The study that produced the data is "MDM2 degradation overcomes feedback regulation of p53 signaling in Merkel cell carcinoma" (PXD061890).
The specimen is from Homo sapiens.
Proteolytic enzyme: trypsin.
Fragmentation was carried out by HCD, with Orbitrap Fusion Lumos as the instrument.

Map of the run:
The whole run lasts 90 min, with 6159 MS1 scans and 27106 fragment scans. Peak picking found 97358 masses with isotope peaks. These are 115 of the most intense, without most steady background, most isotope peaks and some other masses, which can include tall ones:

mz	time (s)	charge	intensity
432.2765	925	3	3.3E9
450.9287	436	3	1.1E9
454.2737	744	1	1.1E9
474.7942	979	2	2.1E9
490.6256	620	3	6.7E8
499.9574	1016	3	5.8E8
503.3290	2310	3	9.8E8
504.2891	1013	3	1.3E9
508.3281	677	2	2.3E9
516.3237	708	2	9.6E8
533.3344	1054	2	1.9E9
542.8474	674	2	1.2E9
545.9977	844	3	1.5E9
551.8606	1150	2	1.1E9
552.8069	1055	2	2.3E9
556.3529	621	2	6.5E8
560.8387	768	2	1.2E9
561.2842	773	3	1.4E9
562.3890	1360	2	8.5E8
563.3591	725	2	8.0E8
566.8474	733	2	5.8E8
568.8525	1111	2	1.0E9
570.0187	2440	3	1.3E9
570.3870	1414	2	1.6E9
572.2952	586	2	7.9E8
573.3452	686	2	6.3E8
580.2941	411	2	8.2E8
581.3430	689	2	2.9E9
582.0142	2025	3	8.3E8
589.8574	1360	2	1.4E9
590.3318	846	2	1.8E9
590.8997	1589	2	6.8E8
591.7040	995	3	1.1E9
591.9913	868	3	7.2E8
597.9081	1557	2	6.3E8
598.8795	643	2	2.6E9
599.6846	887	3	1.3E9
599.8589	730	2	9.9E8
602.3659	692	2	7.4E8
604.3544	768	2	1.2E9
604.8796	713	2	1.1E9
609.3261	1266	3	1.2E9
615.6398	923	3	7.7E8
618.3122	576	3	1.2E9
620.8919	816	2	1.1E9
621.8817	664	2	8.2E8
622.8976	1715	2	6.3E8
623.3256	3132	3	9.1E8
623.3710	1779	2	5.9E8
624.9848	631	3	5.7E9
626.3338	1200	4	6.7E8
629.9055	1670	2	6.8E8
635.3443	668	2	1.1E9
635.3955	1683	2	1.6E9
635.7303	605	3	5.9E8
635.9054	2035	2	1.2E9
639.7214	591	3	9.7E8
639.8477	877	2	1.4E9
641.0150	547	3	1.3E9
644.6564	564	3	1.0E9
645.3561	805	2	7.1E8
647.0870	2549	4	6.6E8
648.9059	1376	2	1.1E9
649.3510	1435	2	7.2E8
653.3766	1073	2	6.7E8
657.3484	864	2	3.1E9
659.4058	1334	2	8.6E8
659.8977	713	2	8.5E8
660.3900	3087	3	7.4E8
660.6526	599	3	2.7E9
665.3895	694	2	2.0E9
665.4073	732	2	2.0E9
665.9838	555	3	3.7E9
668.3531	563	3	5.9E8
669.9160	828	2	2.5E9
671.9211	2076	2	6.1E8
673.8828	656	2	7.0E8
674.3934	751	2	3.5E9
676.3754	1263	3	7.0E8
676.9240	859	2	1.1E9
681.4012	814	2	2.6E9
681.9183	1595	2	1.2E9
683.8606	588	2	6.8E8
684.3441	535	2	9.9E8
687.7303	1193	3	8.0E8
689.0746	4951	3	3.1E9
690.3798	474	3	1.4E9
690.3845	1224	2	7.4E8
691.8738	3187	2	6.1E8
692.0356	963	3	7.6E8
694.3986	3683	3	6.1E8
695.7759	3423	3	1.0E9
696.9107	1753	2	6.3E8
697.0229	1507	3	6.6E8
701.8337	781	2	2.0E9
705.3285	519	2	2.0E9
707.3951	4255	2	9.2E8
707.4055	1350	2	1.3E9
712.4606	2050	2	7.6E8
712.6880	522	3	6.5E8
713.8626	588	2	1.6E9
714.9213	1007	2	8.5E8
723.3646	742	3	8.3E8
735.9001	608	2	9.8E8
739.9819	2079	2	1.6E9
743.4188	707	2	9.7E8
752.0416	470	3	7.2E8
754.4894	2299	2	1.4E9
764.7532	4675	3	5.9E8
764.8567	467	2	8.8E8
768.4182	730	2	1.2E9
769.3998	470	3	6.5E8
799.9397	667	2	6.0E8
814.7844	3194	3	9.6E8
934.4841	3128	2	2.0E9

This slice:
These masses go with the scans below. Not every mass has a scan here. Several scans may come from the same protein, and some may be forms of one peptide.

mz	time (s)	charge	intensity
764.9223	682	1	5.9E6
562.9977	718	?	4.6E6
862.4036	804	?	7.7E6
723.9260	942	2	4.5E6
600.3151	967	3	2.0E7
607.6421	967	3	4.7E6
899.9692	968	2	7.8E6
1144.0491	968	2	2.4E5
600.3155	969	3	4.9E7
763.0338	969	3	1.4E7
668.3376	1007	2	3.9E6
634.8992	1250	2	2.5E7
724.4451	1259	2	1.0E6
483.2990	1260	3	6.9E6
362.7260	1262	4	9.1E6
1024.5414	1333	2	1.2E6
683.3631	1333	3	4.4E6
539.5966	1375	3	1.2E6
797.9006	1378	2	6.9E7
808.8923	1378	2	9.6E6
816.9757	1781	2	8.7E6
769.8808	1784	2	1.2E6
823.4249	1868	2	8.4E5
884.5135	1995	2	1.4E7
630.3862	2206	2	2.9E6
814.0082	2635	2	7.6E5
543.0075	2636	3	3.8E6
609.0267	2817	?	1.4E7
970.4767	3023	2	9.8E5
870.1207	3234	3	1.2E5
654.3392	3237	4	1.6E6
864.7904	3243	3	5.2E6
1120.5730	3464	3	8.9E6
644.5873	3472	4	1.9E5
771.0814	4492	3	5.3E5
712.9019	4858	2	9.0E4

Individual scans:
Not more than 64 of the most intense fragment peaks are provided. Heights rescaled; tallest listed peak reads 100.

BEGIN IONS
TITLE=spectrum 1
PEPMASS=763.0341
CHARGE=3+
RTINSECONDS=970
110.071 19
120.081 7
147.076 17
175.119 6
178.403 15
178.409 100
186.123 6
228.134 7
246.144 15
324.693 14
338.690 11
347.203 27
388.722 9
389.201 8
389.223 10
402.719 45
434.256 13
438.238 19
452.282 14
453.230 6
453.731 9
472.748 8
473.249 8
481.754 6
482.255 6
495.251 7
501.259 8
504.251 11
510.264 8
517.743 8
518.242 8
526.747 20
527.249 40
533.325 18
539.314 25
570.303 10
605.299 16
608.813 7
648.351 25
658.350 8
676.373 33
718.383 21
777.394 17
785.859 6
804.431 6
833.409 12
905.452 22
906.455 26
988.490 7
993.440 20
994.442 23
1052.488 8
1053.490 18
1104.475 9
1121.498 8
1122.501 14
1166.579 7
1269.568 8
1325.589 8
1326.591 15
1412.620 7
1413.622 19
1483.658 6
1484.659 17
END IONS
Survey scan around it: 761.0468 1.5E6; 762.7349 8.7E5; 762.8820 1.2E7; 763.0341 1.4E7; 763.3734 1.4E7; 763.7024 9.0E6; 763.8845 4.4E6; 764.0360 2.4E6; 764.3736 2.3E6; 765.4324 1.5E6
Annotation: 175.119 y1 +R, 504.251 y4 +TNN, 605.299 y5 +T, 718.383 y6 +L, 833.409 y7 +D, 993.440 y8 +C[Carbamidomethyl], 1121.498 y9 +Q, 1325.589 y11 +GF, 1412.620 y12 +S, 1483.658 y13 +A, 452.282 b1 +[TMTpro]-F, 539.314 b2 +S, 676.373 b3 +H, 338.690 b3 2+, 804.431 b4 +Q, 402.719 b4 2+, 438.238 b5 2+ +A, 481.754 b6 2+ +S, 510.264 b7 2+ +G, 1166.579 b8 +F, 1104.475 y9-NH3, 472.748 b6-H2O 2+, 501.259 b7-H2O 2+, 110.071 imm. H, 120.081 imm. F, 473.249 b6-H2O 2+ M+1, 482.255 b6 2+ M+1, 994.442 y8 M+1
Proposed sequence: [TMTpro]-FSHQASGFQC[Carbamidomethyl]DLTTNNR (prob. 0.99)
From: Poly(A) RNA polymerase, mitochondrial (MTPAP, Q9NVV4)

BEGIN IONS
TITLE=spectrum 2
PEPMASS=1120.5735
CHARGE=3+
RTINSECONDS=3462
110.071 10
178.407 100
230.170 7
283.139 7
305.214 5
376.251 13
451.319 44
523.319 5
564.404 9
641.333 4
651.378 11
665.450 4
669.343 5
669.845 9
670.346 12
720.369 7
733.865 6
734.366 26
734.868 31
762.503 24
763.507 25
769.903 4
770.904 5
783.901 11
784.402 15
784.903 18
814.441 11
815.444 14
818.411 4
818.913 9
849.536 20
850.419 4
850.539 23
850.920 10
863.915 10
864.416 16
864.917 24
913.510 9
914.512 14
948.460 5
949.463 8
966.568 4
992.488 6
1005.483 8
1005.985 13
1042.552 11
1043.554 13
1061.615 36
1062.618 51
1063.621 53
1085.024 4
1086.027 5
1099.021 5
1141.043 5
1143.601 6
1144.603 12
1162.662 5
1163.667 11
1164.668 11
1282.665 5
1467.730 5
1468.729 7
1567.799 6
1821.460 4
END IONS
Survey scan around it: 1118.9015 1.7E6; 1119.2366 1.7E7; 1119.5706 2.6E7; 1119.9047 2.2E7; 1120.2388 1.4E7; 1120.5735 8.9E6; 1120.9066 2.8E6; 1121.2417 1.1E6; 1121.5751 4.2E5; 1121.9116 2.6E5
Annotation: none made
Proposed sequence: unknown

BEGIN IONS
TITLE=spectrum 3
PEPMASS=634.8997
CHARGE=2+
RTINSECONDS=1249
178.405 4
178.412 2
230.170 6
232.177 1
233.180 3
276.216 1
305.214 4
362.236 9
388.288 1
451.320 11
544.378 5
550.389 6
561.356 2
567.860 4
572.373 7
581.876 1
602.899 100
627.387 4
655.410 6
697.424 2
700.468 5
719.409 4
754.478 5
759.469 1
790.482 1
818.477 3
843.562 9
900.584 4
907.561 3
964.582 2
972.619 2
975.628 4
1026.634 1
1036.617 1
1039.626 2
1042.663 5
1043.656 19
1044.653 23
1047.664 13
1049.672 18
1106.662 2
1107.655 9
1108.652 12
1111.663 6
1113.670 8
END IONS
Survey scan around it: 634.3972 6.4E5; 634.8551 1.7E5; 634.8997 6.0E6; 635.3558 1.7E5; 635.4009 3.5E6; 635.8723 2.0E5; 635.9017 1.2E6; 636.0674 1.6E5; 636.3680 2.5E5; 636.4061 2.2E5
Annotation: none made
Proposed sequence: not identified

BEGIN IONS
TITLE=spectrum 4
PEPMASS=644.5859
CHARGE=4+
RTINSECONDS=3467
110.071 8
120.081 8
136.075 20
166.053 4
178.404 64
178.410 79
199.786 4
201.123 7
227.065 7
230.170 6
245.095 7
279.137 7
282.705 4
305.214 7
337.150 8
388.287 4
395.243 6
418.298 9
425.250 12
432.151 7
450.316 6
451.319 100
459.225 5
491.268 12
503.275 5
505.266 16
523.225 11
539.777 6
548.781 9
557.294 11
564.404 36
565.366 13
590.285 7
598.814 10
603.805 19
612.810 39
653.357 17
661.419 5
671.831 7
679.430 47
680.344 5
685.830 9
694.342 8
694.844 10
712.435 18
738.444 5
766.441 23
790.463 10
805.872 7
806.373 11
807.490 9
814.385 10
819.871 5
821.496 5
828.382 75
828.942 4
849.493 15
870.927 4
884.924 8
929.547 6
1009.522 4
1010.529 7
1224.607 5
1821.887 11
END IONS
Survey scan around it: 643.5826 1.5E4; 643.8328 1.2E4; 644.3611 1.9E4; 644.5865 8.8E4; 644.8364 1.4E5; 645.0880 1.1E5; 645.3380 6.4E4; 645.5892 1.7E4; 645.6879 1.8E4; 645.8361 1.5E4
Annotation: 451.319 y1 +K[TMTpro], 564.404 y2 +L, 282.705 y2 2+, 679.430 y3 +D, 807.490 y4 +Q, 418.298 b1 +[TMTpro]-L, 565.366 b2 +F, 712.435 b3 +F, 849.493 b4 +H, 425.250 b4 2+, 1009.522 b5 +C[Carbamidomethyl], 505.266 b5 2+, 548.781 b6 2+ +S, 1224.607 b7 +Q, 612.810 b7 2+, 694.342 b8 2+ +Y, 828.382 b11 2+ +NGN[Ammonia-loss], 884.924 b12 2+ +L, 661.419 y3-H2O, 790.463 y4-NH3, 395.243 y4-H2O 2+, 539.777 b6-H2O 2+, 603.805 b7-H2O 2+, 685.830 b8-NH3 2+, 819.871 b11-NH3 2+, 821.496 a4, 432.151 internal-YNGN[Ammonia-loss], 110.071 imm. H, 120.081 imm. F, 136.075 imm. Y, 305.214 whole tag, 694.844 b8 2+ M+1
Proposed sequence: [TMTpro]-LFFHC[Carbamidomethyl]SQYNGN[Ammonia-loss]LQDLK[TMTpro] (prob. 0.35); else [TMTpro]-LFFHC[Carbamidomethyl]SQYN[Ammonia-loss]GNLQDLK[TMTpro] (prob. 0.35)
From: Cold shock domain-containing protein E1 (CSDE1, O75534), if the peptide is right

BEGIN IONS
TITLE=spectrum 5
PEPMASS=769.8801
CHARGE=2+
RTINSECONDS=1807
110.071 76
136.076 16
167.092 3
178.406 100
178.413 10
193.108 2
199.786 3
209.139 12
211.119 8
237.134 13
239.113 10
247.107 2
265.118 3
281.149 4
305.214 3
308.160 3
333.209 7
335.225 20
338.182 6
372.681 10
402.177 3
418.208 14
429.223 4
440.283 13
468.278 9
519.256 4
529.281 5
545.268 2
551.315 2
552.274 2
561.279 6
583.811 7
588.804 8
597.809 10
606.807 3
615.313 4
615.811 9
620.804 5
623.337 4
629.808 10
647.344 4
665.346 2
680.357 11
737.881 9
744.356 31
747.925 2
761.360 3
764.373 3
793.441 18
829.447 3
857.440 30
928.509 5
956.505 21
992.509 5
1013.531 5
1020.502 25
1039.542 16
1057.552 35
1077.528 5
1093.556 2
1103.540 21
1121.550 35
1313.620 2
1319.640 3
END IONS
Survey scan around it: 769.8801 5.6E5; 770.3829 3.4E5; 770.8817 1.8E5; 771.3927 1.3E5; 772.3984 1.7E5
Annotation: 281.149 y2 +VY, 418.208 y3 +H, 519.256 y4 +T, 468.278 b1 +[TMTpro]-Y, 615.313 b2 +M[Oxidation], 744.356 b3 +E, 857.440 b4 +L, 1020.502 b5 +Y, 1121.550 b6 +T, 629.808 b7 2+ +H, 551.315 b2-CH4SO, 680.357 b3-CH4SO, 793.441 b4-CH4SO, 956.505 b5-CH4SO, 1057.552 b6-CH4SO, 1103.540 b6-H2O, 620.804 b7-H2O 2+, 440.283 a1, 829.447 a4, 992.509 a5, 1093.556 a6, 737.881 prec-CH4SO 2+, 761.360 prec-NH3 2+, 209.139 internal-HV-CO, 211.119 internal-TH-CO, 237.134 internal-HV, 239.113 internal-TH, 247.107 internal-YT-H2O, 265.118 internal-YT, 338.182 internal-THV, 402.177 internal-YTH, 110.071 imm. H, 136.076 imm. Y, 305.214 whole tag
Proposed sequence: [TMTpro]-YM[Oxidation]ELYTHVY (prob. 0.99)
From: Cullin-1 (CUL1, Q13616)

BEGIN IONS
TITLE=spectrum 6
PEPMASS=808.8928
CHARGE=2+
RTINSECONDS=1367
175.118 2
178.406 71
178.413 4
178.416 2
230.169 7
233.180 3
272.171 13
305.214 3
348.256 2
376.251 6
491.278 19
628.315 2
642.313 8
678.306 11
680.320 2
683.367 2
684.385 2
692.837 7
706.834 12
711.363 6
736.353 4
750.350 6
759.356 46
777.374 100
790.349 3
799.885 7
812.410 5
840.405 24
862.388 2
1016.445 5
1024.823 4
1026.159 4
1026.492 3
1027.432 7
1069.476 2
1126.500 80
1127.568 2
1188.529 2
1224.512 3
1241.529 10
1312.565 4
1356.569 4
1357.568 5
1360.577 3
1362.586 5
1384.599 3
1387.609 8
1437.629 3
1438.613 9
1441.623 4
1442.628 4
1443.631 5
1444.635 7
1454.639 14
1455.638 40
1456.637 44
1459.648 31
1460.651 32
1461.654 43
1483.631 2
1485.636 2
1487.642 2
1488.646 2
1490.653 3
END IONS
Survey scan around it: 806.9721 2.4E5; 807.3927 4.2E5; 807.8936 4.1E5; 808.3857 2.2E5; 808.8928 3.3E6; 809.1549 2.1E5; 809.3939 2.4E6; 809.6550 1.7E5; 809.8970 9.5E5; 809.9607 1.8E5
Annotation: 680.320 y6, 777.374 y7 +P, 1069.476 y9 +YE, 1126.500 y10 +G, 1241.529 y11 +D, 376.251 b1 +[TMTpro]-A, 491.278 b2 +D, 711.363 b4 +GY, 840.405 b5 +E, 759.356 y7-H2O, 1224.512 y11-NH3, 348.256 a1, 683.367 a4, 812.410 a5, 799.885 prec-H2O 2+, 305.214 whole tag
Proposed sequence: [TMTpro]-ADGYEPPVQESV plus a sodium ion in place of a proton (+21.982 Da), site not determined (prob. 0.90)
From: Small ribosomal subunit protein eS1 (RPS3A, P61247)

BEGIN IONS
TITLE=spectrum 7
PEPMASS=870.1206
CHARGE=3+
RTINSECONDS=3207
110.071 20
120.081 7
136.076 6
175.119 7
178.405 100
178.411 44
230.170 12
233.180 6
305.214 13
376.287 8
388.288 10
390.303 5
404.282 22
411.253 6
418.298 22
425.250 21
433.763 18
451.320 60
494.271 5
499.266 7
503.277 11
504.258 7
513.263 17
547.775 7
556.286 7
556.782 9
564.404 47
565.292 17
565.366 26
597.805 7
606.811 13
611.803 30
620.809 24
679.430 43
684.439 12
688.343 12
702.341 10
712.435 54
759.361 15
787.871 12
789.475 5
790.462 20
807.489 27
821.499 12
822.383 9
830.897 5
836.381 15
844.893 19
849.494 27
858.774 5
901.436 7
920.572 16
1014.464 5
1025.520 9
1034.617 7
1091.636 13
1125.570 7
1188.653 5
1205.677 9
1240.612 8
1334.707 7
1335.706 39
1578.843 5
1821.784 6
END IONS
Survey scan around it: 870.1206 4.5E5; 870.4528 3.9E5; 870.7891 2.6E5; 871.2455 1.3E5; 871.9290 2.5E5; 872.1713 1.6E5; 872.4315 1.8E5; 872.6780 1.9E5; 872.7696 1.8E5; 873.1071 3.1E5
Annotation: 451.320 y1 +K[TMTpro], 564.404 y2 +L, 679.430 y3 +D, 807.489 y4 +Q, 920.572 y5 +L, 1034.617 y6 +N, 1091.636 y7 +G, 1205.677 y8 +N, 418.298 b1 +[TMTpro]-L, 565.366 b2 +F, 712.435 b3 +F, 1025.520 b5 +H[Oxidation]C[Carbamidomethyl], 513.263 b5 2+, 556.782 b6 2+ +S, 1240.612 b7 +Q, 620.809 b7 2+, 702.341 b8 2+ +Y, 759.361 b9 2+ +N, 787.871 b10 2+ +G, 844.893 b11 2+ +N, 901.436 b12 2+ +L, 789.475 y4-H2O, 790.462 y4-NH3, 1188.653 y8-NH3, 504.258 b5-H2O 2+, 547.775 b6-H2O 2+, 611.803 b7-H2O 2+, 836.381 b11-NH3 2+, 1014.464 b14-NH3 2+, 390.303 a1, 684.439 a3, 110.071 imm. H, 120.081 imm. F, 136.076 imm. Y, 305.214 whole tag
Proposed sequence: [TMTpro]-LFFH[Oxidation]C[Carbamidomethyl]SQYNGNLQDLK[TMTpro] (prob. 0.65)
From: Cold shock domain-containing protein E1 (CSDE1, O75534), if the peptide is right

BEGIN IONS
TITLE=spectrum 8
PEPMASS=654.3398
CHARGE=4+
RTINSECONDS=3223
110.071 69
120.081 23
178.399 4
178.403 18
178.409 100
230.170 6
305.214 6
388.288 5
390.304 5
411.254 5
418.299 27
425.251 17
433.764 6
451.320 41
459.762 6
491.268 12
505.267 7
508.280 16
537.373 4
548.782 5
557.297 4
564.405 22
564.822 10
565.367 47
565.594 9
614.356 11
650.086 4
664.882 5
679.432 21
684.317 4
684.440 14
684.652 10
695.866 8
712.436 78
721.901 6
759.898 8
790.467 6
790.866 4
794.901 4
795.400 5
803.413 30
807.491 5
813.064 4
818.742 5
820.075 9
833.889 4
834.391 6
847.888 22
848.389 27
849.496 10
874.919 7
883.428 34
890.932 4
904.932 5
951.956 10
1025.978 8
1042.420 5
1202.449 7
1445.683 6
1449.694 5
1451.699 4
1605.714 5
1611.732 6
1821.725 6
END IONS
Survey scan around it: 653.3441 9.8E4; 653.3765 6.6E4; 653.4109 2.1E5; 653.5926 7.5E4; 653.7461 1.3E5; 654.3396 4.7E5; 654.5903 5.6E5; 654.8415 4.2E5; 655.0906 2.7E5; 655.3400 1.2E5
Annotation: none made
Proposed sequence: unidentified

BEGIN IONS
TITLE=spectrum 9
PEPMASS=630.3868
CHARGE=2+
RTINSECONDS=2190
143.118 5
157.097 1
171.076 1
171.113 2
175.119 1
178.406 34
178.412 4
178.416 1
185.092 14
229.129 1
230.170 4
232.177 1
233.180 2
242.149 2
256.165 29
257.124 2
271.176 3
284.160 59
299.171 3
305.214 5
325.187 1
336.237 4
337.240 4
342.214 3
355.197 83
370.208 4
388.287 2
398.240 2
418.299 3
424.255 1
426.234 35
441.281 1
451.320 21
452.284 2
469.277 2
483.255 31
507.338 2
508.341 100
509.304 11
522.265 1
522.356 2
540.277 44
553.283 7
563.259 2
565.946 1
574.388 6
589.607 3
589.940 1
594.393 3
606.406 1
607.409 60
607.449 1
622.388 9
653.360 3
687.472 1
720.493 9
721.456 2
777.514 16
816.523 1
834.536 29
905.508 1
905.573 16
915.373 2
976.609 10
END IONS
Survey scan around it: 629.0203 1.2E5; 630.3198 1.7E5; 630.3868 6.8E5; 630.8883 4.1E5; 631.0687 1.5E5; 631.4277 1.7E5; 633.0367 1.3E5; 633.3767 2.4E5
Annotation: 451.320 y1 +K[TMTpro], 508.341 y2 +G, 607.409 y3 +V, 720.493 y4 +L, 777.514 y5 +G, 834.536 y6 +G, 905.573 y7 +A, 976.609 y8 +A, 185.092 b2 +[Acetyl]-AA, 284.160 b3 +V, 355.197 b4 +A, 426.234 b5 +A, 483.255 b6 +G, 540.277 b7 +G, 653.360 b8 +L, 522.265 b7-H2O, 157.097 a2, 256.165 a3, 398.240 a5, 143.118 internal-AV-CO, 171.113 internal-AV, 242.149 internal-AVA, 257.124 internal-AAGG, 299.171 internal-VAAG, 305.214 whole tag
Proposed sequence: [Acetyl]-AAVAAGGLVGK[TMTpro] (prob. 0.99)
From: mRNA-decapping enzyme 1B (DCP1B, Q8IZD4)

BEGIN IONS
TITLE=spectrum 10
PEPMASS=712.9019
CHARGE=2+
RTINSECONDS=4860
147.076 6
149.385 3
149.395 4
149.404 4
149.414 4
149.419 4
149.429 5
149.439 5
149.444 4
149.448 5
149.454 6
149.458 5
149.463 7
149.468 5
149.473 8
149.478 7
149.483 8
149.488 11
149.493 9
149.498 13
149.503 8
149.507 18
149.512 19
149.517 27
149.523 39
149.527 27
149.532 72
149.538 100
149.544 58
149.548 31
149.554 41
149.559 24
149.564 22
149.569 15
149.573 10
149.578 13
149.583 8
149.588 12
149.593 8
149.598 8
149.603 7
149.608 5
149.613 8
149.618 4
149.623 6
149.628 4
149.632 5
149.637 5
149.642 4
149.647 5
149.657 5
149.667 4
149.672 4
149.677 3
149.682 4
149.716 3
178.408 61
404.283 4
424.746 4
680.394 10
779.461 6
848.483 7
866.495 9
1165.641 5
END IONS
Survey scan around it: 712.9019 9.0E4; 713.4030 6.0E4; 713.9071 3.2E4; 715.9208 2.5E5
Annotation: 147.076 y1 +Q, 404.283 b1 +[TMTpro]-V, 680.394 b3 +FE, 779.461 b4 +V, 866.495 b5 +S, 1165.641 b8 +LAD, 848.483 b5-H2O
Proposed sequence: [TMTpro]-VFEVSLADLQ (prob. 0.65)
From: Small ribosomal subunit protein eS1 (RPS3A, P61247), if the peptide is right

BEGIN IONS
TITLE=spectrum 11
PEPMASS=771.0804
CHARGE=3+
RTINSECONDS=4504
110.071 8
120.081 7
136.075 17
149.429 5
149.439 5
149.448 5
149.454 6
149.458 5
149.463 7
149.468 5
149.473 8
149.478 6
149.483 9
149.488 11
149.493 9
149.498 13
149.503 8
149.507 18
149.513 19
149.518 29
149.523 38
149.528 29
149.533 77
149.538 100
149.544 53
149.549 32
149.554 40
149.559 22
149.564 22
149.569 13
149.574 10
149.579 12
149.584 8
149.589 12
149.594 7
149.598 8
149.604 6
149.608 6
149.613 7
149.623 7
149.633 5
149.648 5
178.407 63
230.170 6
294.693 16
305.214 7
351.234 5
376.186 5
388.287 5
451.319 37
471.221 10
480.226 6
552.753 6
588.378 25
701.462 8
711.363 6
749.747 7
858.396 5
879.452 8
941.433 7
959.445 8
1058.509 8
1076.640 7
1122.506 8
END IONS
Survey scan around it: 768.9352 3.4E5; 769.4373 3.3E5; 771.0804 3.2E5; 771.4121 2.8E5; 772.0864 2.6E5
Annotation: 451.319 y1 +K[TMTpro], 588.378 y2 +H, 294.693 y2 2+, 701.462 y3 +L, 351.234 y3 2+, 1076.640 y6 +FDL, 711.363 b3 +[TMTpro]-YNE, 858.396 b4 +M[Oxidation], 959.445 b5 +T, 1122.506 b6 +Y, 941.433 b5-H2O, 1058.509 b6-CH4SO, 749.747 prec-CH4SO 3+, 110.071 imm. H, 120.081 imm. F, 136.075 imm. Y, 305.214 whole tag
Proposed sequence: [TMTpro]-YNEM[Oxidation]TYIFDLLHK[TMTpro] (prob. 0.99)
From: Spatacsin (SPG11, Q96JI7)

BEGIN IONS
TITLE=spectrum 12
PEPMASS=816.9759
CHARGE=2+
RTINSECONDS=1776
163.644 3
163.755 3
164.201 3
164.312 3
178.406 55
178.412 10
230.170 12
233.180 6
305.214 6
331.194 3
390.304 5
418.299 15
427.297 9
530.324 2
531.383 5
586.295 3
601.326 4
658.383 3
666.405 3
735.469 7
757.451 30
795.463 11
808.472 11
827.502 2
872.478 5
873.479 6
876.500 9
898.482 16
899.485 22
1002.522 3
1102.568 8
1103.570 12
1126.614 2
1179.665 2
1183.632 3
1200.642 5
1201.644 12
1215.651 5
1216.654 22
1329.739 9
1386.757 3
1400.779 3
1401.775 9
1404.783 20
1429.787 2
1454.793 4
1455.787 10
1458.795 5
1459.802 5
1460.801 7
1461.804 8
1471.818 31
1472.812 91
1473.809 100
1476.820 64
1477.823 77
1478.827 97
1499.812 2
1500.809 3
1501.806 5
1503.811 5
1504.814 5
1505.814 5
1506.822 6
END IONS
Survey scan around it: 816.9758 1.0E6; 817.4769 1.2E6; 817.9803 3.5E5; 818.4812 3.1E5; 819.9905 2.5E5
Annotation: none made
Proposed sequence: no peptide assigned

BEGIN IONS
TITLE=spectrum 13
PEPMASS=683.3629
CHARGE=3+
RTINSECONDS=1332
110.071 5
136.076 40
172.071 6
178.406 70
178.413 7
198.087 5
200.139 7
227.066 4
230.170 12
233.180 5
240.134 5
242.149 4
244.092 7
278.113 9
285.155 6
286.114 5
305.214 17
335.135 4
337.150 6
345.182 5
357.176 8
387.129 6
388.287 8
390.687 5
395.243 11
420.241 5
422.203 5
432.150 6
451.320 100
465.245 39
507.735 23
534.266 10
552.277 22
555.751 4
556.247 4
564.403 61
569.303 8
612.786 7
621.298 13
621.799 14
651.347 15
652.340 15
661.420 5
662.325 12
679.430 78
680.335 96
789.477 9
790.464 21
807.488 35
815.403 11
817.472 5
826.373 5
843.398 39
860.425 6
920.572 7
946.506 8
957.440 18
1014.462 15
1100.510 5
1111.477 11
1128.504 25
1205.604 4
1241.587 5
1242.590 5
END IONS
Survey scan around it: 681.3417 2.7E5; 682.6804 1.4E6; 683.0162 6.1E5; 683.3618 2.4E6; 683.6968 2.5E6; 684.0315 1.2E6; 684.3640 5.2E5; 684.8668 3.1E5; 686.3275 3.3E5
Annotation: 451.320 y1 +K[TMTpro], 564.403 y2 +L, 679.430 y3 +D, 807.488 y4 +Q, 920.572 y5 +L, 465.245 b1 +[TMTpro]-C[Carbamidomethyl], 552.277 b2 +S, 680.335 b3 +Q, 843.398 b4 +Y, 957.440 b5 +N, 1014.462 b6 +G, 1128.504 b7 +N, 1241.587 b8 +L, 661.420 y3-H2O, 789.477 y4-H2O, 790.464 y4-NH3, 395.243 y4-H2O 2+, 534.266 b2-H2O, 662.325 b3-H2O, 826.373 b4-NH3, 1111.477 b7-NH3, 652.340 a3, 815.403 a4, 1100.510 a7, 172.071 internal-NG, 242.149 internal-LQ, 244.092 internal-QD, 278.113 internal-YN, 285.155 internal-GNL, 286.114 internal-NGN, 335.135 internal-YNG, 357.176 internal-LQD, 136.076 imm. Y, 305.214 whole tag, 1242.590 b8 M+1
Proposed sequence: [TMTpro]-C[Carbamidomethyl]SQYNGNLQDLK[TMTpro] (prob. 0.99)
From: Cold shock domain-containing protein E1 (CSDE1, O75534)

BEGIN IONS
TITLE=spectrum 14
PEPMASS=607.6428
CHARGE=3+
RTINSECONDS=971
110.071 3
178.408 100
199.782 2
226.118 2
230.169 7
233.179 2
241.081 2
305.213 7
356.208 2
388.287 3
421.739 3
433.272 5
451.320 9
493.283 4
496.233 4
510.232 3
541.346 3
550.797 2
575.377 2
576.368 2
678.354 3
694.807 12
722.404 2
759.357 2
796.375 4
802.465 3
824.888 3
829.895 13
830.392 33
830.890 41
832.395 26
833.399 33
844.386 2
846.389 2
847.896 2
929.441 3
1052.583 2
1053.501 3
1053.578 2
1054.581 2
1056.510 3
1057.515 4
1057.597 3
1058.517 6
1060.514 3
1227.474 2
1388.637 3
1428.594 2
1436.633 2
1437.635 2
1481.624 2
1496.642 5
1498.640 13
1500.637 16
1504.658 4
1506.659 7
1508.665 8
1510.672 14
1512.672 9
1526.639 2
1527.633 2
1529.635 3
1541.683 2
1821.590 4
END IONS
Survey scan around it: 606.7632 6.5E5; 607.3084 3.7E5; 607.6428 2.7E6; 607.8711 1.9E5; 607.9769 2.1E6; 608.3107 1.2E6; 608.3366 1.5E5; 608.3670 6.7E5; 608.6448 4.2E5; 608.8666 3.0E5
Annotation: none made
Proposed sequence: no peptide assigned

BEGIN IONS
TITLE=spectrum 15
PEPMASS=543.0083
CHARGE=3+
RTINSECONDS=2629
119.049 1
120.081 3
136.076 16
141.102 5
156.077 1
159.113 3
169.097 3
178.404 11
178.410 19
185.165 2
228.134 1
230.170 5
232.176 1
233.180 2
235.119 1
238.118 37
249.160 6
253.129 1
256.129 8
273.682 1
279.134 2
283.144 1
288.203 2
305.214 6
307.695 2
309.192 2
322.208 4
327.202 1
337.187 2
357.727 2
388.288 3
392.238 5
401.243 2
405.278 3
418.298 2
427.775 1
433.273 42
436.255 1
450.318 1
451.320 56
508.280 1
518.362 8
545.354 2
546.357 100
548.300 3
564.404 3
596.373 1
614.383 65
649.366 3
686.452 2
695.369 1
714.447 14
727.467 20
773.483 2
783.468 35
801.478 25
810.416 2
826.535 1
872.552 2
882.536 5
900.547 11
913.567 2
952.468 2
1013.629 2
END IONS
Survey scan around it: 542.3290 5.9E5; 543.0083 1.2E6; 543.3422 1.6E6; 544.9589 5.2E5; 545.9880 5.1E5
Annotation: 451.320 y1 +K[TMTpro], 614.383 y2 +Y, 307.695 y2 2+, 727.467 y3 +L, 826.535 y4 +V, 913.567 y5 +S, 433.273 b1 +[TMTpro]-Q, 546.357 b2 +I, 714.447 b4 +PA, 801.478 b5 +S, 900.547 b6 +V, 1013.629 b7 +L, 596.373 y2-H2O, 783.468 b5-H2O, 882.536 b6-H2O, 405.278 a1, 518.362 a2, 686.452 a4, 773.483 a5, 872.552 a6, 141.102 internal-PA-CO, 169.097 internal-PA, 238.118 internal-PAS-H2O, 256.129 internal-PAS, 136.076 imm. Y, 305.214 whole tag
Proposed sequence: [TMTpro]-QIPASVLYK[TMTpro] (prob. 0.99)
From: tRNA (guanine(37)-N(1))-methyltransferase (TRMT5, Q32P41)

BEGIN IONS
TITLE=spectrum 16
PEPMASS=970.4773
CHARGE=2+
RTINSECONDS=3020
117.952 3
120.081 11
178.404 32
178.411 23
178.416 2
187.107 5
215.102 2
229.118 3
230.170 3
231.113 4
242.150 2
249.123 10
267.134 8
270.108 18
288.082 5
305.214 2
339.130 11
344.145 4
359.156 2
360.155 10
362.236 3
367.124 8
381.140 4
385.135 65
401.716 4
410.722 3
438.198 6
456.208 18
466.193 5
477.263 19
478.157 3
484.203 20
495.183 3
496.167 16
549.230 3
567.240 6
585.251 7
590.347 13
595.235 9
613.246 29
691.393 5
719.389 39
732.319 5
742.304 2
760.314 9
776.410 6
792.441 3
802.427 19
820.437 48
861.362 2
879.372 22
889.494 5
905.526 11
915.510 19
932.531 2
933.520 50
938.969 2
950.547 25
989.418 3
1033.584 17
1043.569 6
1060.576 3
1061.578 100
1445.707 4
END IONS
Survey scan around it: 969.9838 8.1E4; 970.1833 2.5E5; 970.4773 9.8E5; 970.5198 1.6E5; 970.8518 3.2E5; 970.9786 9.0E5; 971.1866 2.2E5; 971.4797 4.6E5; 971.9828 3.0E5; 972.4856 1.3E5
Annotation: 267.134 y2 +FT, 879.372 y8, 362.236 b1 +[TMTpro]-G, 477.263 b2 +D, 590.347 b3 +L, 719.389 b4 +E, 820.437 b5 +T, 933.520 b6 +L, 1061.578 b7 +Q, 1445.707 b11, 249.123 y2-H2O, 861.362 y8-H2O, 989.418 y9-H2O, 802.427 b5-H2O, 915.510 b6-H2O, 1043.569 b7-H2O, 691.393 a4, 792.441 a5, 905.526 a6, 1033.584 a7, 187.107 internal-DV-CO, 215.102 internal-DV, 229.118 internal-DL, 242.150 internal-LQ, 270.108 internal-PGD, 288.082 internal-GDD, 344.145 internal-DVE, 385.135 internal-PGDD, 484.203 internal-PGDDV, 613.246 internal-PGDDVE, 120.081 imm. F, 305.214 whole tag
Proposed sequence: [TMTpro]-GDLETLQPGDDVEFT (prob. 0.99)
From: Cold shock domain-containing protein E1 (CSDE1, O75534)

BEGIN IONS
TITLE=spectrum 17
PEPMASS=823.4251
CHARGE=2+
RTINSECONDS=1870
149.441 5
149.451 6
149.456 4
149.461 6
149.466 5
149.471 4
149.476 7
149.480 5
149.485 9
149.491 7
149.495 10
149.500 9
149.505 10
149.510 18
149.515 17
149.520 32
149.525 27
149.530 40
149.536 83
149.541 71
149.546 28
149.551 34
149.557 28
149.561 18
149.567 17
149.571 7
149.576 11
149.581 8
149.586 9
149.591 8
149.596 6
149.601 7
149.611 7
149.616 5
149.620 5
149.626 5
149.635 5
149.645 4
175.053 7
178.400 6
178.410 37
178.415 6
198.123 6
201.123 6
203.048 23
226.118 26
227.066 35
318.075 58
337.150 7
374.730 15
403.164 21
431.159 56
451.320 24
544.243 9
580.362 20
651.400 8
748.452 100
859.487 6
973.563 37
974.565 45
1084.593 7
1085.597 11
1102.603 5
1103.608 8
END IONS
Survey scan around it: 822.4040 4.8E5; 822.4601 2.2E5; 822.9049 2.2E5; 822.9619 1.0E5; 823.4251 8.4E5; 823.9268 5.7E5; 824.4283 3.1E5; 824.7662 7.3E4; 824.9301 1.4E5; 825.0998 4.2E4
Annotation: 451.320 y1 +K[TMTpro], 580.362 y2 +E, 651.400 y3 +A, 748.452 y4 +P, 973.563 y6 +PQ, 1102.603 y7 +E, 203.048 b1 +[Acetyl]-C[Carbamidomethyl], 318.075 b2 +D, 431.159 b3 +L, 544.243 b4 +I, 859.487 y5-NH3, 1084.593 y7-H2O, 175.053 a1, 403.164 a3, 974.565 y6 M+1
Proposed sequence: [Acetyl]-C[Carbamidomethyl]DLIEPQPAEK[TMTpro] (prob. 0.99)
From: Cyclin-dependent kinase 14 (CDK14, O94921)

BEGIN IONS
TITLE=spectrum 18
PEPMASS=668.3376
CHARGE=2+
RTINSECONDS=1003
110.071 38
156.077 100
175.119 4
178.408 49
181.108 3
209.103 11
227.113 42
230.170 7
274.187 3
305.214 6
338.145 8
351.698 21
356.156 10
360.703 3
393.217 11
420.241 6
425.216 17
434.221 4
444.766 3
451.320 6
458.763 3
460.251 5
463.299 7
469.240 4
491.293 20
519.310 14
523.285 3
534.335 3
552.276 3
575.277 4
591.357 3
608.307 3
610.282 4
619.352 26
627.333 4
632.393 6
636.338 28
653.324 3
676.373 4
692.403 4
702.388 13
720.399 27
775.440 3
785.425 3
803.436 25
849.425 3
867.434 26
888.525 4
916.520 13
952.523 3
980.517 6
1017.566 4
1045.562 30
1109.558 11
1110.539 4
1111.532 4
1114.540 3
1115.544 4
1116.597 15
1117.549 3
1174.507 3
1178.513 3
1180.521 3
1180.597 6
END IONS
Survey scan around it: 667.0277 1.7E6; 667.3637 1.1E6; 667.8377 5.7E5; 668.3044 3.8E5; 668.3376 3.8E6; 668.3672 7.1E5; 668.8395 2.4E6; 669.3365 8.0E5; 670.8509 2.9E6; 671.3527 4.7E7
Annotation: 156.077 y1 +H, 227.113 y2 +A, 356.156 y3 +E, 469.240 y4 +I, 491.293 b1 +[TMTpro]-W, 619.352 b2 +Q, 720.399 b3 +T, 867.434 b4 +M[Oxidation], 980.517 b5 +I, 1109.558 b6 +E, 1180.597 b7 +A, 209.103 y2-H2O, 338.145 y3-H2O, 552.276 y5-CH4SO, 653.324 y6-CH4SO, 702.388 b3-H2O, 803.436 b4-CH4SO, 849.425 b4-H2O, 916.520 b5-CH4SO, 1045.562 b6-CH4SO, 1116.597 b7-CH4SO, 463.299 a1, 591.357 a2, 692.403 a3, 952.523 a5, 636.338 prec-CH4SO 2+, 110.071 imm. H, 305.214 whole tag
Proposed sequence: [TMTpro]-WQTM[Oxidation]IEAH (prob. 0.99)
From: Small ribosomal subunit protein eS1 (RPS3A, P61247)

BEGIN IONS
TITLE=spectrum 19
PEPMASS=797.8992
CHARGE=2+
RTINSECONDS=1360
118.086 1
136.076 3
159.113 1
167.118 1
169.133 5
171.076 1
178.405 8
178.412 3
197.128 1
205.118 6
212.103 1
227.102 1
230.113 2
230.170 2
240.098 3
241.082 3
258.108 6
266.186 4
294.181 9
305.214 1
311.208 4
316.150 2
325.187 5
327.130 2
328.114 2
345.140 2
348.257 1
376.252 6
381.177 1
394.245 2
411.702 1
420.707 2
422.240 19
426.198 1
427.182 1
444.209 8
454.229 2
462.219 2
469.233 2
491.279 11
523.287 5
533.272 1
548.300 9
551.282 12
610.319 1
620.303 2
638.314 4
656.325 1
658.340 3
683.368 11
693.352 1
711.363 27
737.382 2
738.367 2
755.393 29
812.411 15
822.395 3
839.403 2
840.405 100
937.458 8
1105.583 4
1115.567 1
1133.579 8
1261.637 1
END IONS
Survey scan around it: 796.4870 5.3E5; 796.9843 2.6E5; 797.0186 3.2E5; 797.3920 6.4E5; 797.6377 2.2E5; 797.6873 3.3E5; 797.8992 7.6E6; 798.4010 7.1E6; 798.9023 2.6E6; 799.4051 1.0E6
Against scan 6, the neutral mass is about 21.99 Da lighter. Recurring here: scan 6's b1, b2, b4 and b5. Shifted by that mass: that scan's y6 to 658.340, y7 to 755.393.
Annotation: 118.086 y1 +V, 205.118 y2 +S, 462.219 y4 +QE, 658.340 y6 +PV, 755.393 y7 +P, 376.252 b1 +[TMTpro]-A, 491.279 b2 +D, 548.300 b3 +G, 711.363 b4 +Y, 840.405 b5 +E, 937.458 b6 +P, 1133.579 b8 +PV, 1261.637 b9 +Q, 316.150 y3-H2O, 444.209 y4-H2O, 737.382 y7-H2O, 738.367 y7-NH3, 693.352 b4-H2O, 822.395 b5-H2O, 1115.567 b8-H2O, 348.257 a1, 683.368 a4, 812.411 a5, 1105.583 a8, 169.133 internal-PV-CO, 197.128 internal-PV, 227.102 internal-EP, 230.113 internal-QE-CO, 240.098 internal-QE-H2O, 258.108 internal-QE, 294.181 internal-PPV, 325.187 internal-PVQ, 327.130 internal-QES-H2O, 345.140 internal-QES, 422.240 internal-PPVQ, 454.229 internal-PVQE, 551.282 internal-PPVQE, 638.314 internal-PPVQES, 136.076 imm. Y, 305.214 whole tag
Proposed sequence: [TMTpro]-ADGYEPPVQESV (prob. 0.99)
From: Small ribosomal subunit protein eS1 (RPS3A, P61247)

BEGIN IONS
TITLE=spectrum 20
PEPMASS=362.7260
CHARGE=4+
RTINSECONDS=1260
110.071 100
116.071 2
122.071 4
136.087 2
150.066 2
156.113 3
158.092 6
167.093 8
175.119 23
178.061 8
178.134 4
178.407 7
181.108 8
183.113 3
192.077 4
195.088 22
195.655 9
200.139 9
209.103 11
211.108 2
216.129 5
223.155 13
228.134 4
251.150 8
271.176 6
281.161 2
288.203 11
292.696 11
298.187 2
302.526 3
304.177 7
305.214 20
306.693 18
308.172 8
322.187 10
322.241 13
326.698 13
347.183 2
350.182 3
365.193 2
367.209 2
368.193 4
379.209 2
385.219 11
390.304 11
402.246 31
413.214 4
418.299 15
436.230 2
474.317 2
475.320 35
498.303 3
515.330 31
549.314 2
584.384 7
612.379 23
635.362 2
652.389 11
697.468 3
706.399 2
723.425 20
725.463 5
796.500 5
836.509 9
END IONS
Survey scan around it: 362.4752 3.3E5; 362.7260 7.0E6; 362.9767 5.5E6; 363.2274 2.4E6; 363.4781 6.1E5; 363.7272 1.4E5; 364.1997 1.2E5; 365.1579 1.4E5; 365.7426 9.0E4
Annotation: 175.119 y1 +R, 288.203 y2 +L, 402.246 y3 +N, 515.330 y4 +L, 652.389 y5 +H, 326.698 y5 2+, 723.425 y6 +A, 836.509 y7 +I, 418.299 b1 +[TMTpro]-I, 475.320 b2 +G, 612.379 b3 +H, 306.693 b3 2+, 725.463 b4 +I, 796.500 b5 +A, 158.092 y1-NH3, 271.176 y2-NH3, 385.219 y3-NH3, 498.303 y4-NH3, 635.362 y5-NH3, 706.399 y6-NH3, 390.304 a1, 584.384 a3, 697.468 a4, 167.093 internal-GH-CO, 181.108 internal-AH-CO, 195.088 internal-GH, 200.139 internal-LN-CO, 209.103 internal-AH, 223.155 internal-HI-CO, 228.134 internal-LN, 251.150 internal-HI, 308.172 internal-GHI, 322.187 internal-HIA, 365.193 internal-HLN, 379.209 internal-GHIA, 436.230 internal-AHLN, 110.071 imm. H, 305.214 whole tag
Proposed sequence: [TMTpro]-IGHIAHLNLR (prob. 0.99)
From: tRNA (guanine(37)-N(1))-methyltransferase (TRMT5, Q32P41)

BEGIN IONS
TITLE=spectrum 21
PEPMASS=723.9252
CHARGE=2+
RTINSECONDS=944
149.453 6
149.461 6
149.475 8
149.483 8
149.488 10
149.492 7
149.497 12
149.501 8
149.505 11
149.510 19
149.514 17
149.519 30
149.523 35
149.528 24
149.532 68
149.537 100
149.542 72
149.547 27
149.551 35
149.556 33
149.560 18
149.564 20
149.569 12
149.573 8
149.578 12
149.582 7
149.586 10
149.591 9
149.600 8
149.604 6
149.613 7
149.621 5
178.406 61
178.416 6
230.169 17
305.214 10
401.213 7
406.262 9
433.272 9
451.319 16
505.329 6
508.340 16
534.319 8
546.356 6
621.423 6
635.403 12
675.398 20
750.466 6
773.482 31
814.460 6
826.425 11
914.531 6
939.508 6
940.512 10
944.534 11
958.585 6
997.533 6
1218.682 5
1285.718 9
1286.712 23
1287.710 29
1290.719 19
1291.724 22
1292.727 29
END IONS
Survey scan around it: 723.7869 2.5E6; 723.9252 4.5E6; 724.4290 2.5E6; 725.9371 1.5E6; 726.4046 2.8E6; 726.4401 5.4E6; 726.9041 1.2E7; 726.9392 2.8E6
Annotation: 451.319 y1 +K[TMTpro], 508.340 y2 +G, 621.423 y3 +L, 750.466 y4 +E, 406.262 b1 +[TMTpro]-T, 534.319 b2 +Q, 826.425 b4 +YE, 939.508 b5 +L, 305.214 whole tag
Proposed sequence: [TMTpro]-TQYELGK[TMTpro] (prob. 0.90)
From: Spatacsin (SPG11, Q96JI7)

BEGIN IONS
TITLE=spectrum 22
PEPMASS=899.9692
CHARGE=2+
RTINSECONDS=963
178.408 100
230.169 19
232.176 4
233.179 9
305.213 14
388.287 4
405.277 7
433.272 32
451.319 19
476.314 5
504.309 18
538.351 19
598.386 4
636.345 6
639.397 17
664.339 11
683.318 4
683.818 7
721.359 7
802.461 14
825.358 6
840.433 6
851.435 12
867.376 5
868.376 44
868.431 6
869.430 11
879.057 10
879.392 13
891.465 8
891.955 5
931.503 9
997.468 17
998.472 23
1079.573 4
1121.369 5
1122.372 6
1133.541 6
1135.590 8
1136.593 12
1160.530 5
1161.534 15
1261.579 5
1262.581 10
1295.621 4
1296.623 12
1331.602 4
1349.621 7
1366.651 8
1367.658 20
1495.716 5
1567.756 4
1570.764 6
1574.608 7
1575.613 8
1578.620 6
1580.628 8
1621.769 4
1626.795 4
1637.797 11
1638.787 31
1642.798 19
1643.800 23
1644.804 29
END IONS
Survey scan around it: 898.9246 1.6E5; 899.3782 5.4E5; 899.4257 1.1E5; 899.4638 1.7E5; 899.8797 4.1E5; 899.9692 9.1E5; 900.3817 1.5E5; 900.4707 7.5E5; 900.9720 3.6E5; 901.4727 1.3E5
Annotation: 451.319 y1 +K[TMTpro], 538.351 y2 +S, 639.397 y3 +T, 802.461 y4 +Y, 931.503 y5 +E, 1135.590 y7 +GF, 1295.621 y8 +C[Carbamidomethyl], 1366.651 y9 +A, 433.272 b1 +[TMTpro]-Q, 504.309 b2 +A, 664.339 b3 +C[Carbamidomethyl], 721.359 b4 +G, 868.431 b5 +F, 997.468 b6 +E, 1160.530 b7 +Y, 1261.579 b8 +T, 1349.621 y9-NH3, 405.277 a1, 476.314 a2, 636.345 a3, 840.433 a5, 305.213 whole tag
Proposed sequence: [TMTpro]-QAC[Carbamidomethyl]GFEYTSK[TMTpro] (prob. 0.99)
From: Cullin-1 (CUL1, Q13616)

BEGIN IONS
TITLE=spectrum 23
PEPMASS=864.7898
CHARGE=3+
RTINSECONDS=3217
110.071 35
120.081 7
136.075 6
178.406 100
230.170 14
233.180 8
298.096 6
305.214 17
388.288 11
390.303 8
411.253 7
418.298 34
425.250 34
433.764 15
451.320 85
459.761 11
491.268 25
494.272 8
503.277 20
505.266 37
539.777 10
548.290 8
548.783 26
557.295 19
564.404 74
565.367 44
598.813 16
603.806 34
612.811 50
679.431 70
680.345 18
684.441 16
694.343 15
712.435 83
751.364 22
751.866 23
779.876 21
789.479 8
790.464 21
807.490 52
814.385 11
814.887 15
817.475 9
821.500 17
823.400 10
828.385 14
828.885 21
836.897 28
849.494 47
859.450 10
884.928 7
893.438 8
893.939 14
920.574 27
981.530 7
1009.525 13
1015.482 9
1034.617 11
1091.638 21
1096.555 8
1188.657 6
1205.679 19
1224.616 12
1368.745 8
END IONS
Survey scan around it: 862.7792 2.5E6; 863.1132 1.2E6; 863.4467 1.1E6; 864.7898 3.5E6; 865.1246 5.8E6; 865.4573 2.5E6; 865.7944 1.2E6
Relative to scan 13, the neutral mass is about 544.28 Da heavier. Recurring here: scan 13's y1, y2, y3, y4 and y5. Shifted by that mass: that scan's b1 to 1009.525 (b5 here), b2 to 1096.555 (b6 here), b3 to 1224.616 (b7 here).
Annotation: 451.320 y1 +K[TMTpro], 564.404 y2 +L, 679.431 y3 +D, 807.490 y4 +Q, 920.574 y5 +L, 1034.617 y6 +N, 1091.638 y7 +G, 1205.679 y8 +N, 1368.745 y9 +Y, 418.298 b1 +[TMTpro]-L, 565.367 b2 +F, 712.435 b3 +F, 849.494 b4 +H, 425.250 b4 2+, 1009.525 b5 +C[Carbamidomethyl], 505.266 b5 2+, 1096.555 b6 +S, 548.783 b6 2+, 1224.616 b7 +Q, 612.811 b7 2+, 694.343 b8 2+ +Y, 751.364 b9 2+ +N, 779.876 b10 2+ +G, 836.897 b11 2+ +N, 893.438 b12 2+ +L, 789.479 y4-H2O, 790.464 y4-NH3, 1188.657 y8-NH3, 539.777 b6-H2O 2+, 603.806 b7-H2O 2+, 828.385 b11-NH3 2+, 884.928 b12-NH3 2+, 390.303 a1, 684.441 a3, 821.500 a4, 981.530 a5, 298.096 internal-HC[Carbamidomethyl], 110.071 imm. H, 120.081 imm. F, 136.075 imm. Y, 305.214 whole tag, 751.866 b9 2+ M+1, 828.885 b11-NH3 2+ M+1, 893.939 b12 2+ M+1
Proposed sequence: [TMTpro]-LFFHC[Carbamidomethyl]SQYNGNLQDLK[TMTpro] (prob. 0.99)
From: Cold shock domain-containing protein E1 (CSDE1, O75534)

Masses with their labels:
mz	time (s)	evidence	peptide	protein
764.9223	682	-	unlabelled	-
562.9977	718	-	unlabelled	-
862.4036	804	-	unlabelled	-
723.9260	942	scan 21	[TMTpro]-TQYELGK[TMTpro]	SPG11
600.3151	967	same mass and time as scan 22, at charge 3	[TMTpro]-QAC[Carbamidomethyl]GFEYTSK[TMTpro]	CUL1
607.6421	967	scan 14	unlabelled	-
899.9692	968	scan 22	[TMTpro]-QAC[Carbamidomethyl]GFEYTSK[TMTpro]	CUL1
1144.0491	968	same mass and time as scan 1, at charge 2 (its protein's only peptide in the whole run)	[TMTpro]-FSHQASGFQC[Carbamidomethyl]DLTTNNR	MTPAP (rests on one peptide)
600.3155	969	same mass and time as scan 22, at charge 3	[TMTpro]-QAC[Carbamidomethyl]GFEYTSK[TMTpro]	CUL1
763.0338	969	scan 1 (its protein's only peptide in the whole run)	[TMTpro]-FSHQASGFQC[Carbamidomethyl]DLTTNNR	MTPAP (rests on one peptide)
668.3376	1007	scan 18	[TMTpro]-WQTM[Oxidation]IEAH	RPS3A
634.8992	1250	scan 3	unlabelled	-
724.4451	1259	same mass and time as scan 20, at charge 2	[TMTpro]-IGHIAHLNLR	TRMT5
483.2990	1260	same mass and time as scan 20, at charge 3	[TMTpro]-IGHIAHLNLR	TRMT5
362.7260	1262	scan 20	[TMTpro]-IGHIAHLNLR	TRMT5
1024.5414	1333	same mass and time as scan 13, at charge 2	[TMTpro]-C[Carbamidomethyl]SQYNGNLQDLK[TMTpro]	CSDE1
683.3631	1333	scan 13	[TMTpro]-C[Carbamidomethyl]SQYNGNLQDLK[TMTpro]	CSDE1
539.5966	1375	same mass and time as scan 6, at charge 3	[TMTpro]-ADGYEPPVQESV with a sodium ion in place of a proton (+21.982 Da); the site is not settled	RPS3A
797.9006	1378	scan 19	[TMTpro]-ADGYEPPVQESV	RPS3A
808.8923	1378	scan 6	[TMTpro]-ADGYEPPVQESV with a sodium ion in place of a proton (+21.982 Da) (unlocalised)	RPS3A
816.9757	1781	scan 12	unlabelled	-
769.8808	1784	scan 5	[TMTpro]-YM[Oxidation]ELYTHVY	CUL1
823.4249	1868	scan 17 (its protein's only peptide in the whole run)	[Acetyl]-C[Carbamidomethyl]DLIEPQPAEK[TMTpro]	CDK14 (rests on one peptide)
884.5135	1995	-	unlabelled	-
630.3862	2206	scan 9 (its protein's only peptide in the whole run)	[Acetyl]-AAVAAGGLVGK[TMTpro]	DCP1B (rests on one peptide)
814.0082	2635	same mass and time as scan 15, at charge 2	[TMTpro]-QIPASVLYK[TMTpro]	TRMT5
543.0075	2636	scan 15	[TMTpro]-QIPASVLYK[TMTpro]	TRMT5
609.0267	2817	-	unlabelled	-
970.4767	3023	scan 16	[TMTpro]-GDLETLQPGDDVEFT	CSDE1
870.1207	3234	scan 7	[TMTpro]-LFFH[Oxidation]C[Carbamidomethyl]SQYNGNLQDLK[TMTpro] (uncertain)	CSDE1, if the peptide is right
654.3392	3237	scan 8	unlabelled	-
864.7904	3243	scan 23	[TMTpro]-LFFHC[Carbamidomethyl]SQYNGNLQDLK[TMTpro]	CSDE1
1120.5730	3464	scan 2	unlabelled	-
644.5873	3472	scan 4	[TMTpro]-LFFHC[Carbamidomethyl]SQYNGN[Ammonia-loss]LQDLK[TMTpro] (only a guess)	CSDE1, if the peptide is right
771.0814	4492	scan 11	[TMTpro]-YNEM[Oxidation]TYIFDLLHK[TMTpro]	SPG11
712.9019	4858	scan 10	[TMTpro]-VFEVSLADLQ (uncertain)	RPS3A, if the peptide is right

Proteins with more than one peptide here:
- Scans 5 and 22: 2 peptides of Cullin-1 (CUL1, Q13616). These scans cover residues 42-50 and 494-503 of its 776 residues.
- Scans 6, 18 and 19: 2 peptides of Small ribosomal subunit protein eS1 (RPS3A, P61247). These scans cover residues 117-124 and 253-264 of its 264 residues. Scan 10 may belong here too.
- Scans 11 and 21: 2 peptides of Spatacsin (SPG11, Q96JI7). These scans cover residues 1615-1621 and 2169-2181 of its 2443 residues.
- Scans 13, 16 and 23: 3 peptides of Cold shock domain-containing protein E1 (CSDE1, O75534). These scans cover residues 49-64 and 218-232 of its 798 residues. Scans 4 and 7 may belong here too.
- Scans 15 and 20: 2 peptides of tRNA (guanine(37)-N(1))-methyltransferase (TRMT5, Q32P41). These scans cover residues 203-212 and 467-475 of its 509 residues.